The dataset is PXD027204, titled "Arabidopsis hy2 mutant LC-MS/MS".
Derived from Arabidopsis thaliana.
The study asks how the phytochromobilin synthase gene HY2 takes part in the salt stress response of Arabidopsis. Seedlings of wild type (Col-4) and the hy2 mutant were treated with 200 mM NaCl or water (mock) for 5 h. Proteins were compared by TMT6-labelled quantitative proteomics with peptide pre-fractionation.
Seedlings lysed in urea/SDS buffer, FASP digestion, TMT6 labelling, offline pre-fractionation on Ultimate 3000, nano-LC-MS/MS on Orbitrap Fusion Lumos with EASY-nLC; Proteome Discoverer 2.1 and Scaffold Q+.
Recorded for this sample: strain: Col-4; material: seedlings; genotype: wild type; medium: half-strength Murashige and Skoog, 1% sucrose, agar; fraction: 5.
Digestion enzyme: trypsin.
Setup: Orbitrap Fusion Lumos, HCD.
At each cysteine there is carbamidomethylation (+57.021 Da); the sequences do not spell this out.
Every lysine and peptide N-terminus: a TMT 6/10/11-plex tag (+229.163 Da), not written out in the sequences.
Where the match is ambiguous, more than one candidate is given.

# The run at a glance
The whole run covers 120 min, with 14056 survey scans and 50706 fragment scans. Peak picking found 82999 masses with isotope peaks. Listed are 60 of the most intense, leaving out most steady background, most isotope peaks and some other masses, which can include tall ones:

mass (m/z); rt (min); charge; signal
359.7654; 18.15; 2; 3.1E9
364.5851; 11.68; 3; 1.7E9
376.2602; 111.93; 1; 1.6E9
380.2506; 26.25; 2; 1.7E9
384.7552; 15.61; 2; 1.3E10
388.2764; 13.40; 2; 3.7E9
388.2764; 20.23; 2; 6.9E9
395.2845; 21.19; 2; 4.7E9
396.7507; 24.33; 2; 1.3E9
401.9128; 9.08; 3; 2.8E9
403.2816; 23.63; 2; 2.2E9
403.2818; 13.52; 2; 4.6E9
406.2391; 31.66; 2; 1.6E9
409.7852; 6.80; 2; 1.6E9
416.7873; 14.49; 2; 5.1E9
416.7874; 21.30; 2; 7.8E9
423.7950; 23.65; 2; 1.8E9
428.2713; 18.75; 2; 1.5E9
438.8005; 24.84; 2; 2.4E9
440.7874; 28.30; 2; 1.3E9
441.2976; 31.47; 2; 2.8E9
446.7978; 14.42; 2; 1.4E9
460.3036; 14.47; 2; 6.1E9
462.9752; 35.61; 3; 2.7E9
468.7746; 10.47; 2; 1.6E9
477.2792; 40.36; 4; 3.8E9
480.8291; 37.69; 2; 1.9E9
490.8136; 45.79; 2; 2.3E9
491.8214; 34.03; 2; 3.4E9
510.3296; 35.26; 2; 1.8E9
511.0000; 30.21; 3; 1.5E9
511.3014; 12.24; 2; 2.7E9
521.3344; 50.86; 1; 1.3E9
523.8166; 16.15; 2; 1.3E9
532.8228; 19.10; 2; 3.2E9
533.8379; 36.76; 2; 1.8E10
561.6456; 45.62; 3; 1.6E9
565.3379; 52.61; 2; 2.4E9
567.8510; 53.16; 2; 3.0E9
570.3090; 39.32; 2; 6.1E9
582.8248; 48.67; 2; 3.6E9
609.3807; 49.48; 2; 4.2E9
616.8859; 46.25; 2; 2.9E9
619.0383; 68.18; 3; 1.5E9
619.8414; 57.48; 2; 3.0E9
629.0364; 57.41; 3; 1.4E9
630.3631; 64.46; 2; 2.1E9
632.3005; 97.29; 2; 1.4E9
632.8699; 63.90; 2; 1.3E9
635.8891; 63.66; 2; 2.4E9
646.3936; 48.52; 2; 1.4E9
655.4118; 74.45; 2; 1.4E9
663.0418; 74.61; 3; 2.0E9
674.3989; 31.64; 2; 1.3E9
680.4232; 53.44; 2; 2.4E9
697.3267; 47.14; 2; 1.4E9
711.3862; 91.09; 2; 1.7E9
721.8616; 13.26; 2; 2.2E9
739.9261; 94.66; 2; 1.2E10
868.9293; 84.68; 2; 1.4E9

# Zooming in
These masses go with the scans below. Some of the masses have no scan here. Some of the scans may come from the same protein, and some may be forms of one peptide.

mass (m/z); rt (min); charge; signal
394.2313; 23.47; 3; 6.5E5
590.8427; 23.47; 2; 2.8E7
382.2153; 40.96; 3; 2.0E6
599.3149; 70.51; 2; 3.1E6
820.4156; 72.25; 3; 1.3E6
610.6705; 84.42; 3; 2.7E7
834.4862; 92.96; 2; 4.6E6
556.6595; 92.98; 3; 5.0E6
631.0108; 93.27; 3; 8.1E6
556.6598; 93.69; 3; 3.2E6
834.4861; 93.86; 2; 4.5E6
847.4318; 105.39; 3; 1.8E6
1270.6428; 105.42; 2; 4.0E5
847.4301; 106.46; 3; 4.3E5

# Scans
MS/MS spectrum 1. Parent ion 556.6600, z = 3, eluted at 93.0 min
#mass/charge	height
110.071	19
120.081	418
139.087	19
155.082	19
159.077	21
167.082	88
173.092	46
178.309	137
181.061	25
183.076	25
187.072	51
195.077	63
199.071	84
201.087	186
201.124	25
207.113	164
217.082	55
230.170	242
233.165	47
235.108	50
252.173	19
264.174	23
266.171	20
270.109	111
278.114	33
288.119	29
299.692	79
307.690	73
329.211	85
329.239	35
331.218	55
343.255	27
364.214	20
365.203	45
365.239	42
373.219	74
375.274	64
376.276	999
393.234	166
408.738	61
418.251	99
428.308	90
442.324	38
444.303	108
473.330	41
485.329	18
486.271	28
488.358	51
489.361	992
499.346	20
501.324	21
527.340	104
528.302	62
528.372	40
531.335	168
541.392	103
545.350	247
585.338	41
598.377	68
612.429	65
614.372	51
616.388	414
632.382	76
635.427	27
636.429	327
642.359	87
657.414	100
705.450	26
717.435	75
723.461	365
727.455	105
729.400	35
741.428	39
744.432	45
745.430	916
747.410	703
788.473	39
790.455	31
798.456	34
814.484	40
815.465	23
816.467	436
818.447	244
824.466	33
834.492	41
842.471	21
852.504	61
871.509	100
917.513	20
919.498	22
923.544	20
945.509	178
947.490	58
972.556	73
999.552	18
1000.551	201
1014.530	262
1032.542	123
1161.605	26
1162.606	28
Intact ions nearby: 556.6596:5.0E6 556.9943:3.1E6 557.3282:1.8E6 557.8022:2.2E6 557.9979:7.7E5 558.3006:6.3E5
First choice: TLTAEAESFLK 99%
Peak labels:
mz,ion
376.276,y1
489.361,y2
636.429,y3
723.461,y4
852.504,y5
923.544,y6
331.218,b1
444.303,b2
545.350,b3
616.388,b4
745.430,b5
816.467,b6
945.509,b7
1032.542,b8
705.450,y4-H2O
834.492,y5-H2O
527.340,b3-H2O
598.377,b4-H2O
798.456,b6-H2O
1014.530,b8-H2O
1161.605,b9-H2O
717.435,a5
788.473,a6
917.513,a7
155.082,internal-TA-H2O
173.092,internal-TA
183.076,internal-AE-H2O
199.071,internal-ES-H2O
201.087,internal-AE
207.113,internal-SF-CO
217.082,internal-ES
235.108,internal-SF
270.109,internal-AES-H2O
288.119,internal-AES
120.081,imm F
230.170,cleaved tag
1162.606,b9-H2O M+1

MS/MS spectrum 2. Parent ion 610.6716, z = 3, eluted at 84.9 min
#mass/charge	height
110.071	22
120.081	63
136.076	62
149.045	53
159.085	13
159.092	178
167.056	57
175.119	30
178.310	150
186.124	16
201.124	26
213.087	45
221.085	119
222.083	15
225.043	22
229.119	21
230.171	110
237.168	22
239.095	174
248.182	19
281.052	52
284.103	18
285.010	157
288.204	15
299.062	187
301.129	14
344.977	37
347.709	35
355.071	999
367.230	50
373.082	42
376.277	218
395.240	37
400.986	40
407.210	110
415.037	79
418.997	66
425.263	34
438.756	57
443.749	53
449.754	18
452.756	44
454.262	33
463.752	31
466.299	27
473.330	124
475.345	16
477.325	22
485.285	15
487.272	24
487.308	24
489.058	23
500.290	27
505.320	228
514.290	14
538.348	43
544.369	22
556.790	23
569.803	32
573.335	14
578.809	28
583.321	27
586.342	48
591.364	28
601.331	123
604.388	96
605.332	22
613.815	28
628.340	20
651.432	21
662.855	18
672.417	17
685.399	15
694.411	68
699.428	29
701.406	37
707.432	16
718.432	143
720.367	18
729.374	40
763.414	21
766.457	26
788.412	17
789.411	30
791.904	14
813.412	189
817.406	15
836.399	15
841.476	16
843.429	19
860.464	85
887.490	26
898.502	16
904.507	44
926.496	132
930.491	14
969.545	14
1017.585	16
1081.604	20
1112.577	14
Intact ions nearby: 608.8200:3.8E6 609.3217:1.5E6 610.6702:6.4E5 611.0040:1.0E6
First choice: HSFPDLWNVEK 99%
Peak labels:
mz,ion
376.277,y1
505.320,y2
604.388,y3
718.432,y4
904.507,y5
452.756,y5^2
367.230,b1
454.262,b2
601.331,b3
813.412,b5
407.210,b5^2
926.496,b6
463.752,b6^2
1112.577,b7
556.790,b7^2
613.815,b8^2
487.308,y2-H2O
701.406,y4-NH3
887.490,y5-NH3
583.321,b3-H2O
573.335,a3
898.502,a6
110.071,imm H
120.081,imm F
159.092,imm W
230.171,cleaved tag

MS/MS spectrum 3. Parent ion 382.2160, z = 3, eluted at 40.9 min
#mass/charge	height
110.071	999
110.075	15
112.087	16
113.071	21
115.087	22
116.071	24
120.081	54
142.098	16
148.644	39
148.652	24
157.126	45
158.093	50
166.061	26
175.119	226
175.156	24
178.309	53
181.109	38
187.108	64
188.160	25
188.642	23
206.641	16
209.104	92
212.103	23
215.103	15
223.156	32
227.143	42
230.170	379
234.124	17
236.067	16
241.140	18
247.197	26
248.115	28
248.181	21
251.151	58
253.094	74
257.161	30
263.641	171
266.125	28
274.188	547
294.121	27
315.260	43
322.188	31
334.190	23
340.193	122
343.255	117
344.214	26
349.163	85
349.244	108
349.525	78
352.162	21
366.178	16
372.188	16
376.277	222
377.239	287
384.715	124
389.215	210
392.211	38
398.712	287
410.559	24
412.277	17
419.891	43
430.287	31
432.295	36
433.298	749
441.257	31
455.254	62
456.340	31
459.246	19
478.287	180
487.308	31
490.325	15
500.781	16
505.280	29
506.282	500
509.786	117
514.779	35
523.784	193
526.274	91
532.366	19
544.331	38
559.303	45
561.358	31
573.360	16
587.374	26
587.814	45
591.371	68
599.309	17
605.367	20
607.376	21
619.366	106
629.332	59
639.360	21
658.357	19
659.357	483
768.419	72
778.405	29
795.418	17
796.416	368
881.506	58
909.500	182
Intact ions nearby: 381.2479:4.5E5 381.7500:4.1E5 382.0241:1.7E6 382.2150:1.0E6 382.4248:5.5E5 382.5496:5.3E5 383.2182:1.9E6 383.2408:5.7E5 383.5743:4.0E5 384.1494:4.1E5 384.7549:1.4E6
First choice: FELHDVR 99%
Peak labels:
mz,ion
175.119,y1
274.188,y2
389.215,y3
526.274,y4
263.641,y4^2
639.360,y5
377.239,b1
506.282,b2
619.366,b3
158.093,y1-NH3
257.161,y2-NH3
372.188,y3-NH3
349.244,a1
478.287,a2
591.371,a3
352.162,internal-HDV
366.178,internal-LHD
110.071,imm H
112.087,imm R-NH3
120.081,imm F
230.170,cleaved tag
Likely co-fragmented peptide: LSGGDHIHAGTVVGK, charge 5, m/z 382.02; its peaks: y1 376.277, b2 430.287, y2 433.298, b3 487.308, y3 532.366, b4 544.331, b5 659.357, b6 796.416, b7 909.500

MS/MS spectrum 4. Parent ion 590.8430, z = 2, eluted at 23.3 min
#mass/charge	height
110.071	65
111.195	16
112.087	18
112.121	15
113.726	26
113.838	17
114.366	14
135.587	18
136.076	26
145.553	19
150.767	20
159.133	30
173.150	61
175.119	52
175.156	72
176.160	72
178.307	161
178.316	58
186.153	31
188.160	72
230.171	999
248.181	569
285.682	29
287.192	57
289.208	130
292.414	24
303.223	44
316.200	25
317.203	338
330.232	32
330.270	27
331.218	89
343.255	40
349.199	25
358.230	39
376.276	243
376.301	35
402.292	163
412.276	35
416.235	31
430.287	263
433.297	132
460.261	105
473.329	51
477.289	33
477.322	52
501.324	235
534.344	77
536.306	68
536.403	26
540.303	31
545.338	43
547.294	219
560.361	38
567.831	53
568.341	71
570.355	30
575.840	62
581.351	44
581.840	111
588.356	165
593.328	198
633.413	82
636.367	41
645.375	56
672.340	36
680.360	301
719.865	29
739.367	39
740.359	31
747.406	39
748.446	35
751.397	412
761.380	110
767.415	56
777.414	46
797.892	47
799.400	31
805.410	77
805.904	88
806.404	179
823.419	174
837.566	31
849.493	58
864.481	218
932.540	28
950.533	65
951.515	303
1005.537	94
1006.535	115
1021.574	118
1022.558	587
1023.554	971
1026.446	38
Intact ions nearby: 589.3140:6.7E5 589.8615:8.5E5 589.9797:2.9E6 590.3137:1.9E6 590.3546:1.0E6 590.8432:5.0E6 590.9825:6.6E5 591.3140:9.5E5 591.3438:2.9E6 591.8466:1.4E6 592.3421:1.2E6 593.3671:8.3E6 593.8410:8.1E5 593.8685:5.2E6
First choice: SIASGCK 99%
Peak labels:
mz,ion
376.276,y1
536.306,y2
593.328,y3
680.360,y4
751.397,y5
864.481,y6
317.203,b1
430.287,b2
501.324,b3
588.356,b4
645.375,b5
805.410,b6
412.276,b2-H2O
289.208,a1
402.292,a2
473.329,a3
560.361,a4
777.414,a6
581.840,prec-H2O^2
230.171,cleaved tag
Likely co-fragmented peptide: TTDVTGK, charge 2, m/z 590.36; its peaks: y2 433.297, y3 534.344, b3 547.294, y4 633.413, b5 747.406, y5 748.446, y6 849.493

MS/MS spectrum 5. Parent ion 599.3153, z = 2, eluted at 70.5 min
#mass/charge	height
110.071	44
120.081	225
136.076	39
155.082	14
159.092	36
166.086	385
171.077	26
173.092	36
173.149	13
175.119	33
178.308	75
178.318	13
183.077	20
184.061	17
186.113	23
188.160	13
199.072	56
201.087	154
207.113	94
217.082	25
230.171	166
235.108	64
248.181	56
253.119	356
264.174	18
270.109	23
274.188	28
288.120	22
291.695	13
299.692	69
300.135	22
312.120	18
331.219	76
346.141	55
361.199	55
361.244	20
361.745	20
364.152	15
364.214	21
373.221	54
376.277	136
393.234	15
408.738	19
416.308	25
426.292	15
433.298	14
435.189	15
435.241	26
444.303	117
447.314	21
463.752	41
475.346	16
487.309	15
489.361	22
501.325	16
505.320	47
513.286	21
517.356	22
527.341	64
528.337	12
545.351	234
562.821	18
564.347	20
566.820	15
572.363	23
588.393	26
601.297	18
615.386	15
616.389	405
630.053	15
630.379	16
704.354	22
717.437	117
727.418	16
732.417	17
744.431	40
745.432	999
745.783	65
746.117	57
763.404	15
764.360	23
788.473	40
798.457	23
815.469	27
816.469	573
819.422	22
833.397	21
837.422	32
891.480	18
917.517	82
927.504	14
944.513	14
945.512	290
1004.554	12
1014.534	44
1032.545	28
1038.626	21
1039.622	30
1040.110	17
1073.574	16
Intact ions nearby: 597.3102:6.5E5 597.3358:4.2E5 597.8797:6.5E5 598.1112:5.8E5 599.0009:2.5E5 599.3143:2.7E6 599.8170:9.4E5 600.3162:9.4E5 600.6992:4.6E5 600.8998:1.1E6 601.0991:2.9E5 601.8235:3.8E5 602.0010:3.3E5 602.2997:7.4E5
Against scan 1, this peptide measures about 470.34 Da lighter. Shared peaks include that scan's b1, b2, b3, b4, b5, b6, b7 and b8. Moved by the same mass: scan 1's y3 to 166.086 (y1 here), y4 to 253.119 (y2 here).
First choice: TLTAEAESF 99%
Peak labels:
mz,ion
166.086,y1
253.119,y2
331.219,b1
444.303,b2
545.351,b3
616.389,b4
745.432,b5
816.469,b6
945.512,b7
1032.545,b8
235.108,y2-H2O
364.152,y3-H2O
435.189,y4-H2O
426.292,b2-H2O
527.341,b3-H2O
727.418,b5-H2O
798.457,b6-H2O
927.504,b7-H2O
1014.534,b8-H2O
416.308,a2
517.356,a3
588.393,a4
717.437,a5
788.473,a6
917.517,a7
1004.554,a8
155.082,internal-TA-H2O
173.092,internal-TA
183.077,internal-AE-H2O
199.072,internal-ES-H2O
201.087,internal-AE
217.082,internal-ES
270.109,internal-AES-H2O
288.120,internal-AES
120.081,imm F
230.171,cleaved tag

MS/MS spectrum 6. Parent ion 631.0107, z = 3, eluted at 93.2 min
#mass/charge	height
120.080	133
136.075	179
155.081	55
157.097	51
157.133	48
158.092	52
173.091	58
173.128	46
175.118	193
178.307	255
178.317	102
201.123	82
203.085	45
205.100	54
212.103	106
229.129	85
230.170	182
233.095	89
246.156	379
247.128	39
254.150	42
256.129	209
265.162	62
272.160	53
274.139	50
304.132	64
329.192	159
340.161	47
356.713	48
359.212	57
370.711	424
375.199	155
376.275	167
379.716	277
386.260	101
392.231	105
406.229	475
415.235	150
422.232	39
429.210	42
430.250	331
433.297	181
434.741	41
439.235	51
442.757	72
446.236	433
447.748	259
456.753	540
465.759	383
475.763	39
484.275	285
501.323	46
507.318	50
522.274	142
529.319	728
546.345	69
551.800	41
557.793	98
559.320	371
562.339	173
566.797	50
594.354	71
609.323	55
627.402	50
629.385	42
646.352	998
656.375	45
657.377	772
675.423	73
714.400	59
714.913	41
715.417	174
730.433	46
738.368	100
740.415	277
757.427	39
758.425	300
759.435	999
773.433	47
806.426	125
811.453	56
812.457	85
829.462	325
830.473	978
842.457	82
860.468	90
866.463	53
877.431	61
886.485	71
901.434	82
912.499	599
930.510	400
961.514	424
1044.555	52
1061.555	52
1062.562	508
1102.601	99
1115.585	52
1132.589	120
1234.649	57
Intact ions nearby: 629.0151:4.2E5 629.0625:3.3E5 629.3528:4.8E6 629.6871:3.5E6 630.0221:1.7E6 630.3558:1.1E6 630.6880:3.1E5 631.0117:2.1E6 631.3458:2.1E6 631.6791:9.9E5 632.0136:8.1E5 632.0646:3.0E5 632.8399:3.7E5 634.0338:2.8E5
First choice: EAVQTATMALSLAEAR 99%
Peak labels:
mz,ion
175.118,y1
246.156,y2
375.199,y3
446.236,y4
559.320,y5
646.352,y6
759.435,y7
830.473,y8
961.514,y9
1062.562,y10
1234.649,y12
359.212,b1
430.250,b2
529.319,b3
657.377,b4
758.425,b5
829.462,b6
930.510,b7
1061.555,b8
1132.589,b9
158.092,y1-NH3
229.129,y2-NH3
429.210,y4-NH3
812.457,y8-H2O
1044.555,y10-H2O
1115.585,y11-H2O
740.415,b5-H2O
811.453,b6-H2O
912.499,b7-H2O
501.323,a3
629.385,a4
730.433,a5
155.081,internal-TA-H2O
173.091,internal-TA
173.128,internal-LS-CO
201.123,internal-LS
203.085,internal-MA
205.100,internal-TM-CO
233.095,internal-TM
254.150,internal-ALS-H2O
256.129,internal-TAT-H2O
272.160,internal-ALS
274.139,internal-TAT
304.132,internal-ATM
230.170,cleaved tag

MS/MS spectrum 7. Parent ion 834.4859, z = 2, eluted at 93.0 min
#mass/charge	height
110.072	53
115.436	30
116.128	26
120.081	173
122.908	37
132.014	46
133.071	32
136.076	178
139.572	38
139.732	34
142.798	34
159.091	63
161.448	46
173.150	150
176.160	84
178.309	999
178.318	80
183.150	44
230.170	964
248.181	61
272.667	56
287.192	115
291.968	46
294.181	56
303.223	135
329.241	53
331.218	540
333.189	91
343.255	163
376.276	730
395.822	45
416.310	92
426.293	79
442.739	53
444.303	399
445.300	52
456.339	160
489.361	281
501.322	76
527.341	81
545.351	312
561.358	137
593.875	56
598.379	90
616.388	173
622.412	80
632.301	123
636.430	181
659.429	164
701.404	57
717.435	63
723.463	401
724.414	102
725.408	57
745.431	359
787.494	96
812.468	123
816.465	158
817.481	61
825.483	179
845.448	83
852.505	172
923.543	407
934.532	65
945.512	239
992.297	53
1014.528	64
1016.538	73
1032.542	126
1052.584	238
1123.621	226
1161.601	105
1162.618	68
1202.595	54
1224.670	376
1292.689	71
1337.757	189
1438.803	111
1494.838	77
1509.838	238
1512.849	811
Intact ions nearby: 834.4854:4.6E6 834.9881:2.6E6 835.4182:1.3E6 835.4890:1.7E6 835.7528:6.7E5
Same neutral mass as scan 1, at another charge and at about the same time. Shared peaks include that scan's b7, b8, y1, y2, y3, y4, y5 and y6.
First choice: TLTAEAESFLK 99%
Peak labels:
mz,ion
376.276,y1
489.361,y2
636.430,y3
723.463,y4
852.505,y5
923.543,y6
1052.584,y7
1123.621,y8
1224.670,y9
1337.757,y10
331.218,b1
444.303,b2
545.351,b3
616.388,b4
745.431,b5
816.465,b6
945.512,b7
1032.542,b8
1292.689,b10
426.293,b2-H2O
527.341,b3-H2O
598.379,b4-H2O
1014.528,b8-H2O
1161.601,b9-H2O
303.223,a1
416.310,a2
717.435,a5
825.483,prec-H2O^2
120.081,imm F
230.170,cleaved tag

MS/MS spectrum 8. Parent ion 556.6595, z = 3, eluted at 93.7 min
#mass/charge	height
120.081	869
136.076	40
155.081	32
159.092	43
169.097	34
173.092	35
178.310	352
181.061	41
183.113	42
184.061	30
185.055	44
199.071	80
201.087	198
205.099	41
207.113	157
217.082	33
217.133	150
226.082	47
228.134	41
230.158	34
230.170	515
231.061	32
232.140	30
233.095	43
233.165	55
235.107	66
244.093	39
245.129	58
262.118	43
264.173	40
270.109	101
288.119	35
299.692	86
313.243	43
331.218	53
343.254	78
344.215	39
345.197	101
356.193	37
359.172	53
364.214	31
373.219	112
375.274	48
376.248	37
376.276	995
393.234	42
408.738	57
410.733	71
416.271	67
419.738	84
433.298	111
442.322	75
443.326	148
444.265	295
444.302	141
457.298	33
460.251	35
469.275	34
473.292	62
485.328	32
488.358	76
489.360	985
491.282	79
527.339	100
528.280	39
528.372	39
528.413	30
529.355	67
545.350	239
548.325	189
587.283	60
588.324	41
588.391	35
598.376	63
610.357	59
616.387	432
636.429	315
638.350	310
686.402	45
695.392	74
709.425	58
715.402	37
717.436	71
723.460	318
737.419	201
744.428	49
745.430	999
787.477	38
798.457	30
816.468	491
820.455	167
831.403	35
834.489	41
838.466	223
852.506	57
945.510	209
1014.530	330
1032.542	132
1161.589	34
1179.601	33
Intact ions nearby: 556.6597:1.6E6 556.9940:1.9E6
The same neutral mass as scan 7, at another charge. The peaks in common include that scan's b6, b7, b8, y1, y2, y3, y4 and y5.
First choice: TLTAEAESFLK 99%
Peak labels:
mz,ion
376.276,y1
489.360,y2
636.429,y3
723.460,y4
852.506,y5
331.218,b1
444.302,b2
545.350,b3
616.387,b4
745.430,b5
816.468,b6
945.510,b7
1032.542,b8
1179.601,b9
834.489,y5-H2O
527.339,b3-H2O
598.376,b4-H2O
798.457,b6-H2O
1014.530,b8-H2O
588.391,a4
717.436,a5
155.081,internal-TA-H2O
173.092,internal-TA
199.071,internal-ES-H2O
201.087,internal-AE
207.113,internal-SF-CO
217.082,internal-ES
235.107,internal-SF
270.109,internal-AES-H2O
288.119,internal-AES
120.081,imm F
230.170,cleaved tag

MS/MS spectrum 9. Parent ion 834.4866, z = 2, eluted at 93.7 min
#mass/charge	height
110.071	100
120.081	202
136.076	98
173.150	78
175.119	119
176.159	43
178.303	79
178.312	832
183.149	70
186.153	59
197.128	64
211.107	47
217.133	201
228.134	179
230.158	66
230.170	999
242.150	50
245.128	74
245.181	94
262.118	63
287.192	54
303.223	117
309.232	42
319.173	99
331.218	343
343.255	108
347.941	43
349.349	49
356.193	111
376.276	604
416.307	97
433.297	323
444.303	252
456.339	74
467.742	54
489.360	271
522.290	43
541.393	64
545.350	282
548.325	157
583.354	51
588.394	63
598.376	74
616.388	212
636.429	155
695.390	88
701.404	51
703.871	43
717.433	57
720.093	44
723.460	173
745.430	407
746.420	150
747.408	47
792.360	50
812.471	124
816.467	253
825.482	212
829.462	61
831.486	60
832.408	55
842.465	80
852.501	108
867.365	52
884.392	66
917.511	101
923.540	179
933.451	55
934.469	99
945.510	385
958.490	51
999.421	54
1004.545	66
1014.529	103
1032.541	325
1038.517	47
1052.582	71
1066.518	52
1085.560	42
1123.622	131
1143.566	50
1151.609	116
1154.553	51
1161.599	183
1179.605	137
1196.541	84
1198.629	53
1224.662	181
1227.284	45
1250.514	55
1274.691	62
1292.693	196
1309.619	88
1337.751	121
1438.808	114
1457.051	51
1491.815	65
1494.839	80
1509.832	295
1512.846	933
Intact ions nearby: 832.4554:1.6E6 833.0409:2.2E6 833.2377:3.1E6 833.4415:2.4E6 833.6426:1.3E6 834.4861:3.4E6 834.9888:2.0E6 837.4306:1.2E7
Same neutral mass as scan 1, in a different charge state. The peaks in common include scan 1's b7, b8, y1, y2, y3, y4, y5 and y6.
First choice: TLTAEAESFLK 99%
Peak labels:
mz,ion
376.276,y1
489.360,y2
636.429,y3
723.460,y4
852.501,y5
923.540,y6
1052.582,y7
1123.622,y8
1224.662,y9
1337.751,y10
331.218,b1
444.303,b2
545.350,b3
616.388,b4
745.430,b5
816.467,b6
945.510,b7
1032.541,b8
1179.605,b9
1292.693,b10
598.376,b4-H2O
1014.529,b8-H2O
1161.599,b9-H2O
1274.691,b10-H2O
303.223,a1
416.307,a2
588.394,a4
717.433,a5
917.511,a7
1004.545,a8
1151.609,a9
825.482,prec-H2O^2
120.081,imm F
230.170,cleaved tag

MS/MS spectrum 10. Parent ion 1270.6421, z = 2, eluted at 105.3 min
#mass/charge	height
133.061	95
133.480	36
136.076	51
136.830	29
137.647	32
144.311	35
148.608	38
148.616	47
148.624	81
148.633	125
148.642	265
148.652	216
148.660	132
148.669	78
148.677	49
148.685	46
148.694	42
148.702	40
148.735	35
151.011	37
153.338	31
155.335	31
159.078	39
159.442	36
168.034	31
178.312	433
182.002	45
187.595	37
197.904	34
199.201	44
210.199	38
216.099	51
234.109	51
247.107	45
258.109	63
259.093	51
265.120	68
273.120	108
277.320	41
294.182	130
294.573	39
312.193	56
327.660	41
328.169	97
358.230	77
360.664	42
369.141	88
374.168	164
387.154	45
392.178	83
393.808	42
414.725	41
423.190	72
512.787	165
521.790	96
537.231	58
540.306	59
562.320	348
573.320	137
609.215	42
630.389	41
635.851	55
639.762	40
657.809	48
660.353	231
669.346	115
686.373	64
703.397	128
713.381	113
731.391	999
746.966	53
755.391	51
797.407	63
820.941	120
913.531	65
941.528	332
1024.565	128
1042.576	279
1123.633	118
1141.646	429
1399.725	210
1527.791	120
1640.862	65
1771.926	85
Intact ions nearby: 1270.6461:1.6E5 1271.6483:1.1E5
First choice: QSQSAPLTVEEQIMTIYTGTN 99%
Peak labels:
mz,ion
133.061,y1
234.109,y2
392.178,y4
358.230,b1
573.320,b3
660.353,b4
731.391,b5
941.528,b7
1042.576,b8
1141.646,b9
1399.725,b11
1527.791,b12
1640.862,b13
1771.926,b14
216.099,y2-H2O
273.120,y3-H2O
374.168,y4-H2O
537.231,y5-H2O
713.381,b5-H2O
1024.565,b8-H2O
1123.633,b9-H2O
703.397,a5
913.531,a7
159.078,internal-SA
247.107,internal-YT-H2O
258.109,internal-EQ
259.093,internal-EE
265.120,internal-YT
294.182,internal-PLT-H2O
312.193,internal-PLT
369.141,internal-EEQ-H2O
387.154,internal-EEQ
423.190,internal-YTGT
540.306,internal-PLTVE
669.346,internal-PLTVEE
136.076,imm Y

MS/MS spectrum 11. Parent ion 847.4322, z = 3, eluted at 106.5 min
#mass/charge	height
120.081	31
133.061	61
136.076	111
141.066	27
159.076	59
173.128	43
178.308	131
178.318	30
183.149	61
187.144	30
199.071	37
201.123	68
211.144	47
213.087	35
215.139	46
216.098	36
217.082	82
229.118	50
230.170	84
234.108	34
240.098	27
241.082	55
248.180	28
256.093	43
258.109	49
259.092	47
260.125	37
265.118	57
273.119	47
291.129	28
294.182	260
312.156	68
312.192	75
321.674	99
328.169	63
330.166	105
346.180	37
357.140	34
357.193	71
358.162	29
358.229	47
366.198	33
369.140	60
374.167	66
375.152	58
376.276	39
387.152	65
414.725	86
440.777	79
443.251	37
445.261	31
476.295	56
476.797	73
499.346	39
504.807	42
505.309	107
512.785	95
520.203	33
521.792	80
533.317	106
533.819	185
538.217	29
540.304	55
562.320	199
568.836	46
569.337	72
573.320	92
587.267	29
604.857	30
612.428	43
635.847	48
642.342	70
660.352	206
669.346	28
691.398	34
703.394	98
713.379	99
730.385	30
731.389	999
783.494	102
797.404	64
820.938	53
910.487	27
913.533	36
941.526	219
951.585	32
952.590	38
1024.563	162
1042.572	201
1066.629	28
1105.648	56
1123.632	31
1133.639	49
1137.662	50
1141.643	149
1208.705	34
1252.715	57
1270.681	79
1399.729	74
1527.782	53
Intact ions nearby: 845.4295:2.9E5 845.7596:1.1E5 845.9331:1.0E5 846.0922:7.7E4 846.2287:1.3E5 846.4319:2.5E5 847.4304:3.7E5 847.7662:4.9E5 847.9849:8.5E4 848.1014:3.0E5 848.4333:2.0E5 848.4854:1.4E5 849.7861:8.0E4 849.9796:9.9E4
The same neutral mass as scan 10, in a different charge state. Shared peaks include that scan's b5, b7, b8, b9, b11, b12, y1 and y2.
First choice: QSQSAPLTVEEQIMTIYTGTN 99%
Peak labels:
mz,ion
133.061,y1
234.108,y2
291.129,y3
358.229,b1
445.261,b2
573.320,b3
660.352,b4
731.389,b5
941.526,b7
1042.572,b8
1141.643,b9
1270.681,b10
1399.729,b11
1527.782,b12
216.098,y2-H2O
217.082,y2-NH3
273.119,y3-H2O
374.167,y4-H2O
375.152,y4-NH3
538.217,y5-NH3
642.342,b4-H2O
713.379,b5-H2O
1024.563,b8-H2O
1123.632,b9-H2O
703.394,a5
913.533,a7
141.066,internal-SA-H2O
159.076,internal-SA
173.128,internal-TV-CO
183.149,internal-PL-CO
187.144,internal-LT-CO
201.123,internal-TV
211.144,internal-PL
215.139,internal-LT
229.118,internal-VE
240.098,internal-EQ-H2O
241.082,internal-EE-H2O
258.109,internal-EQ
259.092,internal-EE
260.125,internal-TGT
265.118,internal-YT
294.182,internal-PLT-H2O
312.156,internal-TVE-H2O
312.192,internal-PLT
328.169,internal-IMT-H2O
330.166,internal-TVE
346.180,internal-IMT
358.162,internal-VEE
369.140,internal-EEQ-H2O
387.152,internal-EEQ
443.251,internal-LTVE
540.304,internal-PLTVE
669.346,internal-PLTVEE
136.076,imm Y
230.170,cleaved tag

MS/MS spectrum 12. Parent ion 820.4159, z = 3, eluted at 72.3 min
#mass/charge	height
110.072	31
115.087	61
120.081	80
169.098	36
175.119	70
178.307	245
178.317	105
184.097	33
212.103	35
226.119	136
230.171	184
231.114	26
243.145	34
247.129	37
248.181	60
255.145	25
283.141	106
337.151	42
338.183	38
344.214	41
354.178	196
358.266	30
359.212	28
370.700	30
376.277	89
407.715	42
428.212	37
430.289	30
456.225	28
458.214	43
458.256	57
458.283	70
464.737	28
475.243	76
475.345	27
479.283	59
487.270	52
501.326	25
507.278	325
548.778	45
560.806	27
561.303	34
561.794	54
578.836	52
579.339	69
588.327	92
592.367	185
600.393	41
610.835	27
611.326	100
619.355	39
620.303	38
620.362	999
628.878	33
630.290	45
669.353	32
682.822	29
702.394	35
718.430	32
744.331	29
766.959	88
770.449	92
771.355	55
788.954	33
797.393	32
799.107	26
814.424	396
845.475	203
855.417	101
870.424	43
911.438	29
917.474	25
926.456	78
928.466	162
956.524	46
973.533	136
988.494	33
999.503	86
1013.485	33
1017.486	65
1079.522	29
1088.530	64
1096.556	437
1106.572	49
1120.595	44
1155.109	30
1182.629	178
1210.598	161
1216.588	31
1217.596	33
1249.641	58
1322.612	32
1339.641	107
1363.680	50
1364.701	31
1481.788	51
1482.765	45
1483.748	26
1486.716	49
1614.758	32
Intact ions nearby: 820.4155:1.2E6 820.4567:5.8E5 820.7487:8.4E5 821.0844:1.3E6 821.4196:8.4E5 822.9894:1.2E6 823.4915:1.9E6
First choice: none found

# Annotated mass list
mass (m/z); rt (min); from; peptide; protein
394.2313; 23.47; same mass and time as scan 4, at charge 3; SIASGCK; PPOX2
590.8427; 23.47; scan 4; SIASGCK; PPOX2
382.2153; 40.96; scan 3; FELHDVR; KEA1
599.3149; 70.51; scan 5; TLTAEAESF; atpA
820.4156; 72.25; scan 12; unlabelled; -
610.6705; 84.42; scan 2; HSFPDLWNVEK; PPOX2
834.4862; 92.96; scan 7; TLTAEAESFLK; atpA
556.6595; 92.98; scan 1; TLTAEAESFLK; atpA
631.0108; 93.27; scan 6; EAVQTATMALSLAEAR; KEA1
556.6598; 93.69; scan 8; TLTAEAESFLK; atpA
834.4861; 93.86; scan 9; TLTAEAESFLK; atpA
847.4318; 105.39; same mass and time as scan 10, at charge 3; QSQSAPLTVEEQIMTIYTGTN; atpA
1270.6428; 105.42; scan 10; QSQSAPLTVEEQIMTIYTGTN; atpA
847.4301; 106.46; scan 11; QSQSAPLTVEEQIMTIYTGTN; atpA

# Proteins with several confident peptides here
- Scans 1, 5, 7, 8, 9, 10 and 11: 3 peptides of ATP synthase subunit alpha, chloroplastic (atpA, P56757). These scans cover residues 423-443 and 481-491 of its 507 residues.
- Scans 2 and 4: 2 peptides of Protoporphyrinogen oxidase 2, chloroplastic/mitochondrial (PPOX2, Q8S9J1). These scans cover residues 192-202 and 480-486 of its 508 residues.
- Scans 3 and 6: 2 peptides of K(+) efflux antiporter 1, chloroplastic (KEA1, Q9ZTZ7). These scans cover residues 209-224 and 976-982 of its 1193 residues.